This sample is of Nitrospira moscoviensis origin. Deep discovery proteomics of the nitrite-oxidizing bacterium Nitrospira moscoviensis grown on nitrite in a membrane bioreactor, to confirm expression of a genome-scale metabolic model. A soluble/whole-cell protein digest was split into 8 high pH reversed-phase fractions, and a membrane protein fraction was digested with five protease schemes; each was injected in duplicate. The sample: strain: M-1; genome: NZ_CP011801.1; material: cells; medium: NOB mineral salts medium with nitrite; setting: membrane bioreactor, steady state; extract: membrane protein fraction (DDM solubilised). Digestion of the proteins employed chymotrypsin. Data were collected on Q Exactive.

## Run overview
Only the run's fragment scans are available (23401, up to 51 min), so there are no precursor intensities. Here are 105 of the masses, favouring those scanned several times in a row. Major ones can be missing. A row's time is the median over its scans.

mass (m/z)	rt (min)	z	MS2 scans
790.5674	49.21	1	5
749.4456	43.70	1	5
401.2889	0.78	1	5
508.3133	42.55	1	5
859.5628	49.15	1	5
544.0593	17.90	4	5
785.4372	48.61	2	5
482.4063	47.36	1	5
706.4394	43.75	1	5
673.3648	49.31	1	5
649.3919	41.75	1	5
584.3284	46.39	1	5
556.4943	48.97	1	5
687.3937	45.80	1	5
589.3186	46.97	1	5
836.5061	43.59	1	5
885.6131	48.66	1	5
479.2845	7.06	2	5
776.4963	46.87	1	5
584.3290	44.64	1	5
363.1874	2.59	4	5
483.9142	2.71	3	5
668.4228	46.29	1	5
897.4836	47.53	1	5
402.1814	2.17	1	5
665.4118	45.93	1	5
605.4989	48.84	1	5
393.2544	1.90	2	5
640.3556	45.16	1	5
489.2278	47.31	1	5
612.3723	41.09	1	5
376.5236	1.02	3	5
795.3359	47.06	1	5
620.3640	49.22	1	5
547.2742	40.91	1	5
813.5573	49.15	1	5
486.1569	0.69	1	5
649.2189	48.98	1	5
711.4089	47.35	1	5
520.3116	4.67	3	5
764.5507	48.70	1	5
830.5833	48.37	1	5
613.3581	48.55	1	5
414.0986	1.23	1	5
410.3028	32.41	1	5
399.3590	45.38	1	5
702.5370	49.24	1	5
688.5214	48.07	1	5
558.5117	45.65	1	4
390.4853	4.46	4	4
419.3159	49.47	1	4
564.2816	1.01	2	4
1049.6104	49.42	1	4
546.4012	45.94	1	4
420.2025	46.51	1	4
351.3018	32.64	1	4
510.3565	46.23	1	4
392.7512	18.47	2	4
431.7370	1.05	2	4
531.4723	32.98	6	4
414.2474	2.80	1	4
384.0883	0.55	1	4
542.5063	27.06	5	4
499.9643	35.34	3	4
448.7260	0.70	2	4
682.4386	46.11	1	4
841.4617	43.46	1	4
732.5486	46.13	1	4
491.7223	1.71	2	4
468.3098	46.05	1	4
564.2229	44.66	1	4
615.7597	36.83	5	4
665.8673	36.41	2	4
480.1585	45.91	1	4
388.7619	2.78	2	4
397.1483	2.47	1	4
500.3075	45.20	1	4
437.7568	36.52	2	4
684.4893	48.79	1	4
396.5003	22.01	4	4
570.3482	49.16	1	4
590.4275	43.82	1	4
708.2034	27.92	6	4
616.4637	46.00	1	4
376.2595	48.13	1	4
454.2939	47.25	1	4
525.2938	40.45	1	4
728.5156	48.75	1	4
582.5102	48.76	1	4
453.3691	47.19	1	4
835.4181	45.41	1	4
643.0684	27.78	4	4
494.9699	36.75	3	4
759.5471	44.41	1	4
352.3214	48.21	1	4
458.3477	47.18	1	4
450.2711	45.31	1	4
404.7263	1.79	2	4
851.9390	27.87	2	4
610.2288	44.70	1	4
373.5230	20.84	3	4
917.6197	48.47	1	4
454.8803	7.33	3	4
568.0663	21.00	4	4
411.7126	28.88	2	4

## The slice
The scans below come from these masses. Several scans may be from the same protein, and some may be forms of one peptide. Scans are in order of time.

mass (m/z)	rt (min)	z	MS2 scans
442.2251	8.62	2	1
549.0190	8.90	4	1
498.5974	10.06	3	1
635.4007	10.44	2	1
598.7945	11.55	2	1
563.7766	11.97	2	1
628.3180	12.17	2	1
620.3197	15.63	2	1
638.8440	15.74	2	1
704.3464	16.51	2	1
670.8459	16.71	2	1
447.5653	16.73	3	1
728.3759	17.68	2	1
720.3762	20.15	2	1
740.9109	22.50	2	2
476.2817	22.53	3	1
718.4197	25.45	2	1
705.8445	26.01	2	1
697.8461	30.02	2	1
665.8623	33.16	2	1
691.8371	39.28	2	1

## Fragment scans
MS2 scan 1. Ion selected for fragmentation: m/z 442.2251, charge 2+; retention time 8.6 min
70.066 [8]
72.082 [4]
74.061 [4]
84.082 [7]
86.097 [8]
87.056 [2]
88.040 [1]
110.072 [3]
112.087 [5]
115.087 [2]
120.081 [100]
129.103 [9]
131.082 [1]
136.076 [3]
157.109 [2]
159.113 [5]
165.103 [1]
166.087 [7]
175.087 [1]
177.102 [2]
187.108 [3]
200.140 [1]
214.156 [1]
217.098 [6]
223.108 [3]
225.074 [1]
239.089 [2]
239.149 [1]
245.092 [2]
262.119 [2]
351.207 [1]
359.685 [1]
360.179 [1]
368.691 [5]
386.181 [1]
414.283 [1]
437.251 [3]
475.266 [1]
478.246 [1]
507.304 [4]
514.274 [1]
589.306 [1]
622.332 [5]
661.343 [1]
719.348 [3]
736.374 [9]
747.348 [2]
Fragment assignments: 120.081 (immonium F), 736.374 (y6+), 84.082 (immonium K-NH3), 166.087 (y1+), 622.332 (y5+), 368.691 (y6++), 112.087 (immonium R-NH3), 507.304 (y4+), 719.348 (y6-NH3+), 223.108 (y2+), 245.092 (b2-NH3+), 262.119 (b2+), 87.056 (immonium N), 360.179 (y6-NH3++), 88.040 (immonium D), 514.274 (int(NDRK)), 386.181 (int(NDR)), 351.207 (y3+), 661.343 (b5+), 359.685 (b6++)
ID: FNDRKGF [0.99]

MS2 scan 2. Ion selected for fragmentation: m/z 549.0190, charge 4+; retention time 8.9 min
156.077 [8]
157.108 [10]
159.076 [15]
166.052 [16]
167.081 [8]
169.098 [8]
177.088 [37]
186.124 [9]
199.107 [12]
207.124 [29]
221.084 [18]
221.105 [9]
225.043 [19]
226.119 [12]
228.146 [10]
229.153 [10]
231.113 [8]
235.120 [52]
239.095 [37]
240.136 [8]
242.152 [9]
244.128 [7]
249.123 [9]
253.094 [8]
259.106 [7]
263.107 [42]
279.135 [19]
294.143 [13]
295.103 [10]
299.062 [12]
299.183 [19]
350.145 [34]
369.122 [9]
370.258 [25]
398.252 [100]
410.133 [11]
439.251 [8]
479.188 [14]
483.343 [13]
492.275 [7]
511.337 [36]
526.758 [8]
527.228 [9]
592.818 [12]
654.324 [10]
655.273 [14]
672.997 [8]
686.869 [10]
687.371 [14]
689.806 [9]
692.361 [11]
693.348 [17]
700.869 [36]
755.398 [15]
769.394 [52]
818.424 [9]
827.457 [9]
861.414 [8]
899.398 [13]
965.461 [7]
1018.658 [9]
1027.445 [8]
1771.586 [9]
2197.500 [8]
Fragment assignments: 398.252 (b4+), 769.394 (b15++), 177.088 (y2+), 700.869 (b14++), 511.337 (b5+), 350.145 (int(PHD)), 370.258 (a4+), 299.183 (b3+), 159.076 (y2-H2O+), 655.273 (y6+), 479.188 (int(PHDE)), 483.343 (a5+), 692.361 (b14-NH3++), 228.146 (b2+), 242.152 (int(AAV))
ID: RAAVIQSGSRASSEHPHDESA picked at isotope +1 [0.90]

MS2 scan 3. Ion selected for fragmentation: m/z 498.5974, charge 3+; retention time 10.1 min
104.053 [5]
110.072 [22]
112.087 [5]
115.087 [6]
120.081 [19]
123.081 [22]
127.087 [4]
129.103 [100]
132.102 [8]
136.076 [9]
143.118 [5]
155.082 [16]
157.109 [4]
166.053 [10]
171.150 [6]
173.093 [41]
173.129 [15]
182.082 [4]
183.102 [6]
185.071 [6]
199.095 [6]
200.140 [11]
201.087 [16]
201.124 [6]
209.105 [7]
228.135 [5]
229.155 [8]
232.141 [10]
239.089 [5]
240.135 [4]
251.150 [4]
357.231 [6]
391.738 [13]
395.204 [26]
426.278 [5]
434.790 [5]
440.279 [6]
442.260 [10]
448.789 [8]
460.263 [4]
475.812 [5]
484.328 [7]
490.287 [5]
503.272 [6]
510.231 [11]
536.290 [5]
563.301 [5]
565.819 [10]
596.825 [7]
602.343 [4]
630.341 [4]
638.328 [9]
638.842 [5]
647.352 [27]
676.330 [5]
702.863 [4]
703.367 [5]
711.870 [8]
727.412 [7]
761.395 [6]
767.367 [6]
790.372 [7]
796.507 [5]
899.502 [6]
Fragment assignments: 173.093 (a2+), 647.352 (y11++), 395.204 (y3+), 201.087 (b2+), 510.231 (y4+), 136.076 (immonium Y), 638.328 (y5+), 711.870 (y12++), 727.412 (b7+), 596.825 (y10++), 767.367 (y6+), 703.367 (y12-H2O++ isotope), 638.842 (y11-NH3++), 112.087 (immonium R-NH3), 702.863 (y12-H2O++), 182.082 (y1+)
ID: AETGRLVEKDGRY [0.99]

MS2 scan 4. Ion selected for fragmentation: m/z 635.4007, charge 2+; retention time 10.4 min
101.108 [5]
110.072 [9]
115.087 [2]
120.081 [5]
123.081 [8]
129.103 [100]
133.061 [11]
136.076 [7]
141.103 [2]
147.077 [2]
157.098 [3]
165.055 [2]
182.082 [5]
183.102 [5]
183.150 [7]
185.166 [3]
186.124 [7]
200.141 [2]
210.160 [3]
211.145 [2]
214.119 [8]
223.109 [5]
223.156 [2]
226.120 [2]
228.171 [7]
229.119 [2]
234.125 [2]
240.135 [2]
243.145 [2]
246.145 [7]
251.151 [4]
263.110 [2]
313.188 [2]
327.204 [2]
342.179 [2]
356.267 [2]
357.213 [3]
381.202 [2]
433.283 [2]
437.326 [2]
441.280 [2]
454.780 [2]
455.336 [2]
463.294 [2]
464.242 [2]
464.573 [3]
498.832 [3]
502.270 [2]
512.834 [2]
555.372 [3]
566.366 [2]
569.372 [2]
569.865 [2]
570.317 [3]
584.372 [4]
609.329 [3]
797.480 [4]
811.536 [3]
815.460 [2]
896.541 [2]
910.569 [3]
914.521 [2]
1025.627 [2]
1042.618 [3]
Fragment assignments: 133.061 (y1+), 228.171 (b2+), 246.145 (y2+), 101.108 (a1+), 584.372 (b5+), 1042.618 (y9+), 210.160 (b2-H2O+), 357.213 (int(KVE)), 811.536 (b7+), 211.145 (b2-NH3+), 512.834 (b9++), 569.372 (b10++), 454.780 (b8-NH3++), 437.326 (b4-H2O+), 566.366 (b5-H2O+), 914.521 (y8+), 313.188 (int(VNV)), 815.460 (y7+), 229.119 (y2-NH3+), 441.280 (int(KVNV)), 327.204 (y3-H2O+), 463.294 (b8++), 356.267 (b3+), 455.336 (b4+)
ID: KVKVEKVNVLN [0.99]

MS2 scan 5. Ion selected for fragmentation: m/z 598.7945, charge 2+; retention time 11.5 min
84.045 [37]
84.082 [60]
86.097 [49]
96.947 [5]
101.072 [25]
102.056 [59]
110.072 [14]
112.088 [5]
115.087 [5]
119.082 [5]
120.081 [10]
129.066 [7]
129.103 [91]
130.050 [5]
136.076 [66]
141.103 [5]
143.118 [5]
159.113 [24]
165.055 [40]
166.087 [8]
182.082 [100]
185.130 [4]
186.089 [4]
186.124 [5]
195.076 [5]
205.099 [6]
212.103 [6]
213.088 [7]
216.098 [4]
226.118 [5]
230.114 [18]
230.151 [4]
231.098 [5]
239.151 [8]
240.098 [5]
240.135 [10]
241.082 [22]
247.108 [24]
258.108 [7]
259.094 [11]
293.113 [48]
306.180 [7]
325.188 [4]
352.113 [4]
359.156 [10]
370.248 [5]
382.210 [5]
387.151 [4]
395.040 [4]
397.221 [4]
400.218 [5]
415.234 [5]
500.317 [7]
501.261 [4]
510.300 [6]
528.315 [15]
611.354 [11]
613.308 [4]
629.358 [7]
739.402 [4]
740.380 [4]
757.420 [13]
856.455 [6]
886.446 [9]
Fragment assignments: 182.082 (y1+), 136.076 (immonium Y), 84.082 (immonium K-NH3), 102.056 (immonium E), 86.097 (immonium L/I), 293.113 (y2-H2O+), 84.045 (immonium E-H2O), 101.072 (immonium Q), 528.315 (b5+), 757.420 (b7+), 611.354 (b6-H2O+), 359.156 (int(TQE)), 240.135 (b2-NH3+), 886.446 (b8+), 239.151 (b2-H2O+), 629.358 (b6+), 500.317 (a5+), 306.180 (b6-H2O++), 510.300 (b5-H2O+), 400.218 (int(QGTI)), 415.234 (b4+), 739.402 (b7-H2O+), 740.380 (b7-NH3+), 397.221 (b4-H2O+), 387.151 (int(QEE))
ID: KQGTITQEEY [0.99]

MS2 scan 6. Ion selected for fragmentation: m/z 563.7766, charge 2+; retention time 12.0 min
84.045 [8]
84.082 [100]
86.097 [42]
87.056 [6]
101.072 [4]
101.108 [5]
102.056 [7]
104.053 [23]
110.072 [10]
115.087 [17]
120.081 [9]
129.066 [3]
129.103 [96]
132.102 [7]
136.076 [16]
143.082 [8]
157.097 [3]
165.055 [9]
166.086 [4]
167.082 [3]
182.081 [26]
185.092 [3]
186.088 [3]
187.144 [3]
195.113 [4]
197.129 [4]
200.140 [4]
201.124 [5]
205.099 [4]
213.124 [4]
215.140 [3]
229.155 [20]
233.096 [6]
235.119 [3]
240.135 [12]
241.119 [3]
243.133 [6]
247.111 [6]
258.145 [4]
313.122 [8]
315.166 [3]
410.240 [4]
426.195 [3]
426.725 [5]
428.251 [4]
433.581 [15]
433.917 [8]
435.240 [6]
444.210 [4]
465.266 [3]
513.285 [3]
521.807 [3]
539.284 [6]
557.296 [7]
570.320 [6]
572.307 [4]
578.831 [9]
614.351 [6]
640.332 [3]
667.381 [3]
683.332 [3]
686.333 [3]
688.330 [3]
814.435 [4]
Fragment assignments: 84.082 (immonium K-NH3), 86.097 (immonium L/I), 182.081 (y1+), 104.053 (immonium M), 136.076 (immonium Y), 240.135 (b2-H2O+), 313.122 (y2+), 84.045 (immonium E-H2O), 102.056 (immonium E), 101.108 (a1+), 444.210 (b4+), 814.435 (b7+), 572.307 (b5+), 428.251 (int(GEKL)), 258.145 (b2+), 426.195 (b4-H2O+), 667.381 (b6-H2O+), 241.119 (b2-NH3+), 315.166 (b3+)
ID: KEGEKLEMY [0.99]

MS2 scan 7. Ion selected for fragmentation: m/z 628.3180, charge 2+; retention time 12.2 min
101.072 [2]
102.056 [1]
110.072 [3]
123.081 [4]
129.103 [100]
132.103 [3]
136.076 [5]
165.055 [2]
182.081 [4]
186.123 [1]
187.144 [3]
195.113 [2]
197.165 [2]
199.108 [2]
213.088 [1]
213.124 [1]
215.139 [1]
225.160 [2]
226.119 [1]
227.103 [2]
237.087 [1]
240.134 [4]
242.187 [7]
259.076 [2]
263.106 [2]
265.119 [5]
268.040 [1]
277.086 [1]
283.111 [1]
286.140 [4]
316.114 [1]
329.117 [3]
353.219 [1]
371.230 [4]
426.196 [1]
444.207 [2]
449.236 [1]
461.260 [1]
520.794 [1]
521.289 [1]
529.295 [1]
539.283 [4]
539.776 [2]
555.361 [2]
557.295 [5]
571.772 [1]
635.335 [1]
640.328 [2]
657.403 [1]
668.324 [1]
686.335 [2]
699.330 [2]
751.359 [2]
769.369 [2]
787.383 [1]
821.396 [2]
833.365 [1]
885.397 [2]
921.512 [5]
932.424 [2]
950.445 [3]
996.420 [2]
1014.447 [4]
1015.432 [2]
Fragment assignments: 242.187 (b2+), 557.295 (b5+), 136.076 (immonium Y), 265.119 (y2-CH4SO+), 539.283 (b5-H2O+), 371.230 (b3+), 182.081 (y1+), 1014.447 (y8+), 329.117 (y2+), 950.445 (y8-CH4SO+), 885.397 (y7+), 225.160 (b2-NH3+), 539.776 (y9-CH4SO++), 102.056 (immonium E), 529.295 (a5+), 571.772 (y9++), 353.219 (b3-H2O+)
ID: LKEGEKLEM(+15.99)Y [0.99]

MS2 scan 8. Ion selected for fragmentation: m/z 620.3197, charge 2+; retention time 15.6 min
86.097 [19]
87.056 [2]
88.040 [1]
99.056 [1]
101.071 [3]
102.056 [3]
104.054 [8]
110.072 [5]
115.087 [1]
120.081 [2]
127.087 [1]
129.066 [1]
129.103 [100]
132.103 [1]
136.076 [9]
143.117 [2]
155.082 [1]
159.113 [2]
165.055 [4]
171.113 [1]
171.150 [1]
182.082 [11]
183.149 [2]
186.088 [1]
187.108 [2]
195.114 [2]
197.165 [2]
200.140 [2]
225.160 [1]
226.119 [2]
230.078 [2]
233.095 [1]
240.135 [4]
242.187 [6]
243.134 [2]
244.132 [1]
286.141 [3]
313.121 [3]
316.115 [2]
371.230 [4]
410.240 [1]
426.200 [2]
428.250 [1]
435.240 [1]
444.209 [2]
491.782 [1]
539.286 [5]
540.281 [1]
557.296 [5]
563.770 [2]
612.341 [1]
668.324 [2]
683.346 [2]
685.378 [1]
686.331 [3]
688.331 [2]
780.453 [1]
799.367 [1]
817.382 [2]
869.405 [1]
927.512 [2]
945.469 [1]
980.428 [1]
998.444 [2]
Relative to scan 7, the neutral mass is about 16.00 Da lighter. The peaks in common include scan 7's b2+, b3+, b5+ and y1+. Moved by the same mass, divided by the ion's charge: scan 7's y2+ to 313.121, y7+ to 869.405, y8+ to 998.444, y9++ to 563.770.
Fragment assignments: 86.097 (immonium L/I), 182.082 (y1+), 136.076 (immonium Y), 104.054 (immonium M), 242.187 (b2+), 557.296 (b5+), 539.286 (b5-H2O+), 371.230 (b3+), 102.056 (immonium E), 313.121 (y2+), 444.209 (int(KEGE)), 563.770 (y9++), 927.512 (b8+), 998.444 (y8+), 426.200 (y7-H2O++), 683.346 (y5+), 316.115 (int(EGE)), 780.453 (b7-H2O+), 869.405 (y7+), 980.428 (y8-H2O+), 428.250 (b4+), 685.378 (b6+), 225.160 (b2-NH3+), 410.240 (b4-H2O+)
ID: LKEGEKLEMY [0.99]

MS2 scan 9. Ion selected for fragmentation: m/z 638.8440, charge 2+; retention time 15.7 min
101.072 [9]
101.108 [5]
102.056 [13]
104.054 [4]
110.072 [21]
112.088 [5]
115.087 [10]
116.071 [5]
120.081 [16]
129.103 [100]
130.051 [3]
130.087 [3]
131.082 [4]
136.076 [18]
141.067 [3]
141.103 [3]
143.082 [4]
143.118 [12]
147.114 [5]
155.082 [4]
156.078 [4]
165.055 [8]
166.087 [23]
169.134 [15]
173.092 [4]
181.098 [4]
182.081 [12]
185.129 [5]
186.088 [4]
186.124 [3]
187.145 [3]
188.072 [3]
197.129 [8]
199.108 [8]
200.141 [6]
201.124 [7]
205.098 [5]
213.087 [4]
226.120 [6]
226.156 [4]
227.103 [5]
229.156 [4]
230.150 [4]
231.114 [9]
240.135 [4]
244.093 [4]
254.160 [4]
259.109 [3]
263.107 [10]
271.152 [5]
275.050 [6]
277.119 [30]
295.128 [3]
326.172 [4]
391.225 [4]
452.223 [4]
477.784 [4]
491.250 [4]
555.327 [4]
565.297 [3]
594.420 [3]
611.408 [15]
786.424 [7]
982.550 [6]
Fragment assignments: 277.119 (y2-H2O+), 166.087 (y1+), 120.081 (immonium F), 102.056 (immonium E), 786.424 (b7+), 982.550 (b9+), 101.108 (a1+), 230.150 (b2+), 491.250 (y4+), 295.128 (y2+)
ID: KTLKEGEPVEF [0.75]

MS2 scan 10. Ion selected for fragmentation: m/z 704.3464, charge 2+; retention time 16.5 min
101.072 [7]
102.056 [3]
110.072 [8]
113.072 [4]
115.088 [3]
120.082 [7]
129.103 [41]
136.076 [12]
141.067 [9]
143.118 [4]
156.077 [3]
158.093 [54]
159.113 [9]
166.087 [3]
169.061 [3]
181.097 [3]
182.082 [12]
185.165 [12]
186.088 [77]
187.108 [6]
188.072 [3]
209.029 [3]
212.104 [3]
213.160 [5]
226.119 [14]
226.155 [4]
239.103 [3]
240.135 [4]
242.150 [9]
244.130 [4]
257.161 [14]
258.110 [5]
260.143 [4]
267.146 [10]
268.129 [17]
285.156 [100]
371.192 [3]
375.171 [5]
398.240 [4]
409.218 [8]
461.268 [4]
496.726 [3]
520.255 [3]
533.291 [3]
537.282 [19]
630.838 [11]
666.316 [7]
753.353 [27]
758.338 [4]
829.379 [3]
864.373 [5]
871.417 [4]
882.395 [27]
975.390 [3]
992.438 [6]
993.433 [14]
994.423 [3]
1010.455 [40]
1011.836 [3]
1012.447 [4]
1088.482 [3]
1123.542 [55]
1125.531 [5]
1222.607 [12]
Fragment assignments: 285.156 (b3+), 186.088 (b2+), 1123.542 (y9+), 158.093 (a2+), 1010.455 (y8+), 753.353 (y6+), 882.395 (y7+), 537.282 (y4+), 268.129 (b3-NH3+), 257.161 (a3+), 993.433 (y8-NH3+), 185.165 (int(VI-CO)), 182.082 (y1+), 136.076 (immonium Y), 1222.607 (y10+), 267.146 (b3-H2O+), 242.150 (int(IQ)), 409.218 (y3+), 666.316 (y5+), 101.072 (immonium Q), 992.438 (y8-H2O+), 258.110 (int(QE)), 213.160 (int(VI)), 398.240 (b4+), 871.417 (b8+), 169.061 (b2-NH3+), 520.255 (y4-NH3+), 102.056 (immonium E), 496.726 (y8-H2O++), 371.192 (int(IQE))
ID: NAVIQESEQRAY [0.99]

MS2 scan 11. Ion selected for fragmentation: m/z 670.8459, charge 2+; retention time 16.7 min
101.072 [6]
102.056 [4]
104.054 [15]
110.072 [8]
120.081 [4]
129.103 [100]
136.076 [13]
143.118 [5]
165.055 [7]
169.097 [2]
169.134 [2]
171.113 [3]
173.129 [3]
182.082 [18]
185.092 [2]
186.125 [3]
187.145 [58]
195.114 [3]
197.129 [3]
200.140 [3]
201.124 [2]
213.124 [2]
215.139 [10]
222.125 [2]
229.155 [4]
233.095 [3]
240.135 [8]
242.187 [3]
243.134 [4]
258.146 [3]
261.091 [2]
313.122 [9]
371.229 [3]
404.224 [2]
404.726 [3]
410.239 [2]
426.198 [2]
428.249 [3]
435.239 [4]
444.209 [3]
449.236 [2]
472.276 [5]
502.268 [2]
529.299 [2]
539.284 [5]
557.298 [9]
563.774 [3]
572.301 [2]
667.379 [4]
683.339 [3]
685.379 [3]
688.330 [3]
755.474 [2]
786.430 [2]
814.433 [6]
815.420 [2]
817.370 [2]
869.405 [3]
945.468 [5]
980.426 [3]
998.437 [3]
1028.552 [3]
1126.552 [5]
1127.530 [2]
Relative to scan 8, the neutral mass is about 101.05 Da heavier. The peaks in common include that scan's y1+, y2+, y5+, y7+, y8+ and y9++. Shifted by that mass: that scan's b3+ to 472.276 (b4+ here), b4+ to 529.299 (b5+ here), b6+ to 786.430 (b7+ here), b8+ to 1028.552 (b9+ here).
Fragment assignments: 187.145 (a2+), 182.082 (y1+), 104.054 (immonium M), 136.076 (immonium Y), 215.139 (b2+), 313.122 (y2+), 1126.552 (y9+), 472.276 (b4+), 102.056 (immonium E), 869.405 (y7+), 683.339 (y5+), 563.774 (y9++), 444.209 (int(KEGE)), 197.129 (b2-H2O+), 1028.552 (b9+), 998.437 (y8+), 980.426 (y8-H2O+), 428.249 (int(LKEG)), 371.229 (int(LKE)), 529.299 (b5+), 502.268 (int(KLEM)), 426.198 (y7-H2O++), 786.430 (b7+)
ID: TLKEGEKLEMY [0.99]

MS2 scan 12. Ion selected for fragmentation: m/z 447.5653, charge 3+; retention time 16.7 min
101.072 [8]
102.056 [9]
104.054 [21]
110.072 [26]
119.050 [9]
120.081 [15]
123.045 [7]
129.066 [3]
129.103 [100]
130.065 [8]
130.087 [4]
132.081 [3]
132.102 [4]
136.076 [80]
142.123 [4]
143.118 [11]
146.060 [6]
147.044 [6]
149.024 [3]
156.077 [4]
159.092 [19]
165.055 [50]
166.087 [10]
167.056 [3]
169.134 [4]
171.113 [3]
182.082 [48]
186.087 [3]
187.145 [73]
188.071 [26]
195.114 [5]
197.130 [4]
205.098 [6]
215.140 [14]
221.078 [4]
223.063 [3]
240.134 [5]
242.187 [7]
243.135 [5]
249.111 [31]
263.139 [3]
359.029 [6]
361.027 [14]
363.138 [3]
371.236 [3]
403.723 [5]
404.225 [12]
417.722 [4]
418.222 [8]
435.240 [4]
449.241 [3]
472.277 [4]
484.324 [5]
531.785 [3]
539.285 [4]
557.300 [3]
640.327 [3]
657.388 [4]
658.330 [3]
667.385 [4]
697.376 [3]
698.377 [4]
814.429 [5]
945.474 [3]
Same neutral mass as scan 11, at another charge and at about the same time. The peaks in common include that scan's b2+, b4+ and y1+.
Fragment assignments: 136.076 (immonium Y), 187.145 (a2+), 182.082 (y1+), 104.054 (immonium M), 215.140 (b2+), 102.056 (immonium E), 197.130 (b2-H2O+), 472.277 (b4+), 640.327 (b6-H2O+), 658.330 (b6+)
ID: TLKEGEKLEMY [0.75]

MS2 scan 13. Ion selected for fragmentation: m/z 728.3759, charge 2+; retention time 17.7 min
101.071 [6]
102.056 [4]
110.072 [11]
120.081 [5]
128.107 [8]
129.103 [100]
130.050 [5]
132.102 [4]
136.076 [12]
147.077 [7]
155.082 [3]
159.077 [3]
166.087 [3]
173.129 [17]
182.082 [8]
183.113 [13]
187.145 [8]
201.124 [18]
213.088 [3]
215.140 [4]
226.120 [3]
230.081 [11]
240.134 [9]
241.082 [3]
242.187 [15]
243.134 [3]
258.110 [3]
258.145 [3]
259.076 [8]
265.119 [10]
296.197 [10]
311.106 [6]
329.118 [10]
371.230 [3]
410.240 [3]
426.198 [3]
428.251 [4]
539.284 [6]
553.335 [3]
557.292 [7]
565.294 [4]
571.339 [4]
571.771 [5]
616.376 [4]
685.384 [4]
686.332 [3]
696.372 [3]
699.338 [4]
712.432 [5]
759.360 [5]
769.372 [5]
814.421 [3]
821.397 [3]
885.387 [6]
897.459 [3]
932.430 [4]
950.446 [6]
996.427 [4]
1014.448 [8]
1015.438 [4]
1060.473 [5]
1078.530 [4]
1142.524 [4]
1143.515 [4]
Relative to scan 7, this peptide measures about 200.12 Da heavier. Shared peaks include scan 7's y1+, y2+, y7+, y8+ and y9++. Moved by the same mass: that scan's b3+ to 571.339 (b5+ here).
Fragment assignments: 201.124 (b2+), 173.129 (a2+), 183.113 (b2-H2O+), 136.076 (immonium Y), 265.119 (y2-CH4SO+), 296.197 (b3-H2O+), 329.118 (y2+), 1014.448 (y8+), 182.082 (y1+), 311.106 (y2-H2O+), 885.387 (y7+), 950.446 (y8-CH4SO+), 571.771 (y9++), 102.056 (immonium E), 571.339 (b5+), 428.251 (int(LKEG)), 699.338 (y5+), 1142.524 (y9+), 996.427 (y8-H2O+), 371.230 (int(LKE)), 553.335 (b5-H2O+), 696.372 (precursor-CH4SO++)
ID: VTLKEGEKLEM(+15.99)Y [0.99]

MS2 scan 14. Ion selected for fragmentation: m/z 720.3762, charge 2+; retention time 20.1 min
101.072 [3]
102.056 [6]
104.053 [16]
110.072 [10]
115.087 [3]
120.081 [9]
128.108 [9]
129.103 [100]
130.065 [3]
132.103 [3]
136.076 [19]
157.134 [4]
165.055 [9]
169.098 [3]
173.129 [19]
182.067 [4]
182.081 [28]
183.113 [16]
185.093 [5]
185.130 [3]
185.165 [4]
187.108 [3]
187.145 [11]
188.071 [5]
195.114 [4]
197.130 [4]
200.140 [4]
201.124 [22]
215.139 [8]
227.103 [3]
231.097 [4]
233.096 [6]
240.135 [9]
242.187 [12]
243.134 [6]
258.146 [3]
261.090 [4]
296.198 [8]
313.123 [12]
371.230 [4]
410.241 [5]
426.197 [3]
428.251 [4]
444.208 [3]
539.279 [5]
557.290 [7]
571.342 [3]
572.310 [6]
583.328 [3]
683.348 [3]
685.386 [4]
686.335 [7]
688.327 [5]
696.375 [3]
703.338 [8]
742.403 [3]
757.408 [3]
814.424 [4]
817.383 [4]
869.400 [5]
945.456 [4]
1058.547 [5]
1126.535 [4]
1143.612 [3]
Against scan 13, the neutral mass is about 16.00 Da lighter. Recurring here: that scan's b2+, b5+ and y1+. Shifted by that mass: scan 13's y2+ to 313.123, y5+ to 683.348, y7+ to 869.400, y9+ to 1126.535.
Fragment assignments: 182.081 (y1+), 201.124 (b2+), 136.076 (immonium Y), 173.129 (a2+), 104.053 (immonium M), 183.113 (b2-H2O+), 313.123 (y2+), 296.198 (b3-H2O+), 102.056 (immonium E), 869.400 (y7+), 428.251 (int(LKEG)), 1126.535 (y9+), 371.230 (int(LKE)), 571.342 (b5+), 683.348 (y5+), 426.197 (y7-H2O++), 757.408 (b7+), 444.208 (int(KEGE))
ID: VTLKEGEKLEMY [0.99]

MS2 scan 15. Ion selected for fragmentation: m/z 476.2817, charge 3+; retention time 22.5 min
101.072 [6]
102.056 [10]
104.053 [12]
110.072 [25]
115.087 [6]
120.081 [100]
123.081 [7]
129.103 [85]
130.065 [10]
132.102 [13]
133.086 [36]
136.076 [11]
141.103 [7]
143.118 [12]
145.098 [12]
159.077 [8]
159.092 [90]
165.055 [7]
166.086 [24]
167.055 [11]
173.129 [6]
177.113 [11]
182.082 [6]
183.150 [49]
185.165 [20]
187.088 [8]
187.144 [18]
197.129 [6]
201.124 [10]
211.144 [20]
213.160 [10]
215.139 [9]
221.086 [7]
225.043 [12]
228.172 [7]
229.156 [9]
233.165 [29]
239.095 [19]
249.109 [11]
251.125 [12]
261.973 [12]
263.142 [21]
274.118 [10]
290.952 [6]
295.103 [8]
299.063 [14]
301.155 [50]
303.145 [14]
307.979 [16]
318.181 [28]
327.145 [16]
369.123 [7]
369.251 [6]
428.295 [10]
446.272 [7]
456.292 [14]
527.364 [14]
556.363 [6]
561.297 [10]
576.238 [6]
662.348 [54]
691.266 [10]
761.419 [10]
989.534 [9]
Fragment assignments: 662.348 (y6+), 183.150 (a2+), 211.144 (b2+), 132.102 (y1+), 761.419 (y7+), 561.297 (y5+), 989.534 (y9+), 446.272 (y4+)
ID: PIVKDLVTDRSAL [0.99]

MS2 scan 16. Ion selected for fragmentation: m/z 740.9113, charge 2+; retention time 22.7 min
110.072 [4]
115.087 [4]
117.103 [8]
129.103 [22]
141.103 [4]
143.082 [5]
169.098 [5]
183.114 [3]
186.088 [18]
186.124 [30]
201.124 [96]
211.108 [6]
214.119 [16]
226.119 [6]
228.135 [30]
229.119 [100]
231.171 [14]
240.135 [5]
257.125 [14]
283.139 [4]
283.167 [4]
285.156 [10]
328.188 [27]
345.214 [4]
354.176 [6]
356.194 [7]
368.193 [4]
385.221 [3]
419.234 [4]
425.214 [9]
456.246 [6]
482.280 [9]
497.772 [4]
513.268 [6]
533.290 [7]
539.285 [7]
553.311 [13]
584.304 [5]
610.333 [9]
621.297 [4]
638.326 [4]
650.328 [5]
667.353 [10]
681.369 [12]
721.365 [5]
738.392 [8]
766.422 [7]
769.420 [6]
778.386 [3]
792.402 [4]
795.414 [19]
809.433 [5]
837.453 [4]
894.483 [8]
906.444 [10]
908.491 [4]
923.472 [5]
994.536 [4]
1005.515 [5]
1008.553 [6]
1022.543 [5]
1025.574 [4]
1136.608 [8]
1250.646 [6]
Fragment assignments: 229.119 (b2+), 201.124 (a2+), 186.124 (int(KG)), 228.135 (int(VQ)), 328.188 (b3+), 186.088 (int(QG)), 214.119 (int(NV)), 231.171 (y2+), 257.125 (int(QGA)), 285.156 (int(VQG)), 1136.608 (b12+), 533.290 (b11++), 356.194 (int(VQGA)), 769.420 (b8+), 513.268 (b5+), 1008.553 (y11-NH3+), 1250.646 (b13+), 226.119 (int(PQ)), 456.246 (b4+), 354.176 (int(GPQA)), 211.108 (b2-H2O+), 143.082 (int(AA)), 584.304 (b6+), 345.214 (y3+), 283.139 (int(GPQ)), 1025.574 (y11+), 994.536 (b10+), 368.193 (int(PQAA)), 497.772 (b10++), 115.087 (int(AA-CO)), 385.221 (int(QGAK))
ID: DIVQGAKGPQAANVL [0.99]

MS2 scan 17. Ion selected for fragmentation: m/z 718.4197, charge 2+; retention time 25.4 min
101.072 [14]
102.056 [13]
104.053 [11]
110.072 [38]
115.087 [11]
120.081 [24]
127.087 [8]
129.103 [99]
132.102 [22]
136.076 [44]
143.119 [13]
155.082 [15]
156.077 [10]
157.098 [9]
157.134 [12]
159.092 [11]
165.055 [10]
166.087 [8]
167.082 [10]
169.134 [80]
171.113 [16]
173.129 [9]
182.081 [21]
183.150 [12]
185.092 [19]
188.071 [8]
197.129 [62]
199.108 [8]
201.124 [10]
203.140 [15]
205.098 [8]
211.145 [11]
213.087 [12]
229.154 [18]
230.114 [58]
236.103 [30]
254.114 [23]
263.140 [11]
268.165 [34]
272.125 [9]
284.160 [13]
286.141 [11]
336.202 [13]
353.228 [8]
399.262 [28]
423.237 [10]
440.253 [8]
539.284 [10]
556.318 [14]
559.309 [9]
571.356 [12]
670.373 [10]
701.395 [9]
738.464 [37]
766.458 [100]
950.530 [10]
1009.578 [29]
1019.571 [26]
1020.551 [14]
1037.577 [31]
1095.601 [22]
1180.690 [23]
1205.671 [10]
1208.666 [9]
Fragment assignments: 766.458 (b8+), 738.464 (a8+), 268.165 (int(PVA)), 1037.577 (b11+), 1009.578 (a11+), 399.262 (y4+), 1019.571 (b11-H2O+), 254.114 (int(PSS-H2O)), 132.102 (y1+), 203.140 (y2+), 556.318 (b6+), 1020.551 (b11-NH3+), 284.160 (int(SPV)), 157.134 (a2+), 670.373 (y7+), 539.284 (b6-NH3+), 950.530 (b10+), 272.125 (int(PSS)), 559.309 (b12-NH3++)
ID: ALGRSAPLPSSPVAL [0.90]

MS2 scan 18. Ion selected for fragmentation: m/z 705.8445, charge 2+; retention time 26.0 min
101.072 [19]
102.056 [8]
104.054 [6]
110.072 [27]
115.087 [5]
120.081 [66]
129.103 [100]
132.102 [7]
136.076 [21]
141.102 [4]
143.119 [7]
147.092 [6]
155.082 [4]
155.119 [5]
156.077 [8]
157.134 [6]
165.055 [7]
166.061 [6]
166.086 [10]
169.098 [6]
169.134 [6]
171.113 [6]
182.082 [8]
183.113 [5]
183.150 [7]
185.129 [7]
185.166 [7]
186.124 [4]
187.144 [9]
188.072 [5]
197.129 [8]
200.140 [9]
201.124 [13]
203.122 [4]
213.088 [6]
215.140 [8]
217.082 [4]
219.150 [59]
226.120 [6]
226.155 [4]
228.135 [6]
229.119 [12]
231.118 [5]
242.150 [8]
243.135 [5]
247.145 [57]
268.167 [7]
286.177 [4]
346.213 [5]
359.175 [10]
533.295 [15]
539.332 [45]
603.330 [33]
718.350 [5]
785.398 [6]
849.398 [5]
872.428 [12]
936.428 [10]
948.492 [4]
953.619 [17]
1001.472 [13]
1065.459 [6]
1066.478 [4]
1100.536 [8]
Fragment assignments: 120.081 (immonium F), 219.150 (a2+), 247.145 (b2+), 539.332 (y5-CH4SO+), 603.330 (y5+), 1001.472 (y9-CH4SO+), 872.428 (y8-CH4SO+), 936.428 (y8+), 1100.536 (y10-CH4SO+), 102.056 (immonium E), 132.102 (y1+), 785.398 (y7-CH4SO+), 1065.459 (y9+), 104.054 (immonium M), 346.213 (b3+), 718.350 (y6+), 849.398 (y7+)
ID: VFVESMDPAM(+15.99)RL [0.99]

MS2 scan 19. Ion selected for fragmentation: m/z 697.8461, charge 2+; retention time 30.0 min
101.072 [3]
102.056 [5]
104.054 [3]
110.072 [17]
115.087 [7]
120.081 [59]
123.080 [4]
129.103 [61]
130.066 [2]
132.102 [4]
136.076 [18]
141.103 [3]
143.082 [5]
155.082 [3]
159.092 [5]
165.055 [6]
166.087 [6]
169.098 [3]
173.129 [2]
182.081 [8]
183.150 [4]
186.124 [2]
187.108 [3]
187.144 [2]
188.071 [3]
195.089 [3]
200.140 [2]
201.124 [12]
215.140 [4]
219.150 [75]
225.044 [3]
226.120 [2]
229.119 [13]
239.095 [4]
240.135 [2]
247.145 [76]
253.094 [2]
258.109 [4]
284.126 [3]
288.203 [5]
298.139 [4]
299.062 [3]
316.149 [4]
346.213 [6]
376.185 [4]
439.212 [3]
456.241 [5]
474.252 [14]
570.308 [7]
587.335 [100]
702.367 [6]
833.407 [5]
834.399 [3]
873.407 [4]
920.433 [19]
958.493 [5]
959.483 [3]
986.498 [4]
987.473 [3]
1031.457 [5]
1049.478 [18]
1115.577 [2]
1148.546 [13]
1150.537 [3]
Against scan 18, this peptide measures about 16.00 Da lighter. Recurring here: scan 18's b2+, b3+ and y1+. Shifted by that mass: scan 18's y5+ to 587.335, y6+ to 702.367, y7+ to 833.407, y8+ to 920.433, y9+ to 1049.478.
Fragment assignments: 587.335 (y5+), 247.145 (b2+), 219.150 (a2+), 120.081 (immonium F), 920.433 (y8+), 1049.478 (y9+), 1148.546 (y10+), 229.119 (int(VE)), 201.124 (int(VE-CO)), 570.308 (y5-NH3+), 346.213 (b3+), 702.367 (y6+), 102.056 (immonium E), 833.407 (y7+), 456.241 (int(PAMR)), 288.203 (y2+), 316.149 (int(VES)), 298.139 (int(VES-H2O)), 132.102 (y1+), 376.185 (int(FVE)), 169.098 (int(PA)), 104.054 (immonium M), 284.126 (int(DPA)), 141.103 (int(PA-CO))
ID: VFVESMDPAMRL [0.99]

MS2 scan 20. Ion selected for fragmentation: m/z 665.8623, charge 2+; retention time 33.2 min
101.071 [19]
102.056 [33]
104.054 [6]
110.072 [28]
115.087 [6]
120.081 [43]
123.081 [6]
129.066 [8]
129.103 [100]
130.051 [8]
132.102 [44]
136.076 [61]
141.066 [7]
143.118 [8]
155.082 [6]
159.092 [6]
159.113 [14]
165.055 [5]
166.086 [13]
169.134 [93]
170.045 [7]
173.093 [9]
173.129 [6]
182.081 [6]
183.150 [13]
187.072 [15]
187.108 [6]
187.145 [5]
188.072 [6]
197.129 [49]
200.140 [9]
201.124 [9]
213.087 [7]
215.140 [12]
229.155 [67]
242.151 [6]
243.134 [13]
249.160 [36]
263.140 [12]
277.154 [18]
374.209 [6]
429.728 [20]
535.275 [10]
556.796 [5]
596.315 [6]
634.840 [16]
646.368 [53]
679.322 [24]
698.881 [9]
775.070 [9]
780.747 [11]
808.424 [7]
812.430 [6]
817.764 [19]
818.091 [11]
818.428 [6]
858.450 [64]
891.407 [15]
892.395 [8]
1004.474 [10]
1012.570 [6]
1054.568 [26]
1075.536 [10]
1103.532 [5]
Fragment assignments: 858.450 (y7+), 136.076 (immonium Y), 646.368 (y5+), 120.081 (immonium F), 249.160 (a2+), 1054.568 (y9+), 429.728 (y7++), 277.154 (b2+), 166.086 (y1+), 263.140 (y2+), 596.315 (int(PDLRN)), 374.209 (b3+)
ID: IYPVPDLRNPF [0.99]

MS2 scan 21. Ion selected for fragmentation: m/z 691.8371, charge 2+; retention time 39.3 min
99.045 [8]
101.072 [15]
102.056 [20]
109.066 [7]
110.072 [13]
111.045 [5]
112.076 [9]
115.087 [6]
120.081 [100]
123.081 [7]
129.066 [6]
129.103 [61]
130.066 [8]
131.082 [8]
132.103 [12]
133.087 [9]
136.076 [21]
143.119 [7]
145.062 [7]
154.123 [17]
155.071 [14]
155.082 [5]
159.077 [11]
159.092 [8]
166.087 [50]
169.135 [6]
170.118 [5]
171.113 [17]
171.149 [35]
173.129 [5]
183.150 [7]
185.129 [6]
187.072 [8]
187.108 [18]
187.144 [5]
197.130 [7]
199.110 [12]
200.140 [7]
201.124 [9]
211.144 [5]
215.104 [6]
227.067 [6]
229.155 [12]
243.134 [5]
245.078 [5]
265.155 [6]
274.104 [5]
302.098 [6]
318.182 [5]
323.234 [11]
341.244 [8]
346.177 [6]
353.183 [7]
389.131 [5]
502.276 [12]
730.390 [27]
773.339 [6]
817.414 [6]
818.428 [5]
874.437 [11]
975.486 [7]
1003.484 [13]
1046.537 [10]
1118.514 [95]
Fragment assignments: 120.081 (immonium F), 1118.514 (b10+), 166.087 (y1+), 730.390 (b6+), 102.056 (immonium E), 1003.484 (b9+), 502.276 (b4+), 874.437 (b8+), 975.486 (a9+), 302.098 (int(GED)), 346.177 (b3+), 817.414 (b7+), 265.155 (y2+), 389.131 (int(DSGE)), 318.182 (a3+), 274.104 (int(SGE))
ID: (+27.99)-GFIRLDSGEDVF [0.85]

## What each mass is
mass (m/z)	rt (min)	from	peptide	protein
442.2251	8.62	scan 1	FNDRKGF	cspE
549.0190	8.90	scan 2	RAAVIQSGSRASSEHPHDESA picked at isotope +1	sdhB
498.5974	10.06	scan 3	AETGRLVEKDGRY	Putative Anion-selective porin (A0A0K2GAI7)
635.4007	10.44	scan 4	KVKVEKVNVLN	rplW
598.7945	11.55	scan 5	KQGTITQEEY	Putative Anion-selective porin (A0A0K2GAI7)
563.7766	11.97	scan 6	KEGEKLEMY	rplW
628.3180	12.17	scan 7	LKEGEKLEM(+15.99)Y	rplW
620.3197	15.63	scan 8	LKEGEKLEMY	rplW
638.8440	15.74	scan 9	KTLKEGEPVEF (uncertain)	cspE, if the peptide is right
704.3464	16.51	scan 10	NAVIQESEQRAY	Putative Anion-selective porin (A0A0K2GAI7)
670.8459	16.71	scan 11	TLKEGEKLEMY	rplW
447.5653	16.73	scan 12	TLKEGEKLEMY (uncertain)	rplW, if the peptide is right
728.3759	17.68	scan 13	VTLKEGEKLEM(+15.99)Y	rplW
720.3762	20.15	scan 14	VTLKEGEKLEMY	rplW
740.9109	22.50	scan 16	DIVQGAKGPQAANVL	cspE
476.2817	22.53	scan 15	PIVKDLVTDRSAL	sdhB
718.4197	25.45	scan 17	ALGRSAPLPSSPVAL	Putative Anion-selective porin (A0A0K2GAI7)
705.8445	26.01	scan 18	VFVESMDPAM(+15.99)RL	Putative Anion-selective porin (A0A0K2GAI7)
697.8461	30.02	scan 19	VFVESMDPAMRL	Putative Anion-selective porin (A0A0K2GAI7)
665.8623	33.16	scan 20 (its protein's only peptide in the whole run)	IYPVPDLRNPF	L-2-hydroxyglutarate oxidase (A0A0K2GFH2) (rests on one peptide)
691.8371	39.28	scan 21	(+27.99)-GFIRLDSGEDVF	cspE

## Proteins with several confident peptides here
- Scans 1, 16 and 21: 3 peptides of DNA-binding transcriptional repressor (cspE, A0A0K2GBE9). These scans cover residues 10-28 and 51-65 of its 72 residues. Scan 9 may belong here too.
- Scans 2 and 15: 2 peptides of Succinate dehydrogenase/fumarate reductase, Fe-S protein subunit (sdhB, A0A0K2GJ86). These scans cover residues 108-120 and 242-262 of its 262 residues.
- Scans 3, 5, 10, 17, 18 and 19: 5 peptides of Putative Anion-selective porin (NITMOv2_1528, A0A0K2GAI7). These scans cover residues 36-60, 67-88 and 539-553 of its 581 residues.
- Scans 4, 6, 7, 8, 11, 13 and 14: 5 peptides of Large ribosomal subunit protein uL23 (rplW, A0A0K2G9I7). These scans cover residues 50-60 and 83-94 of its 97 residues. Scan 12 may belong here too.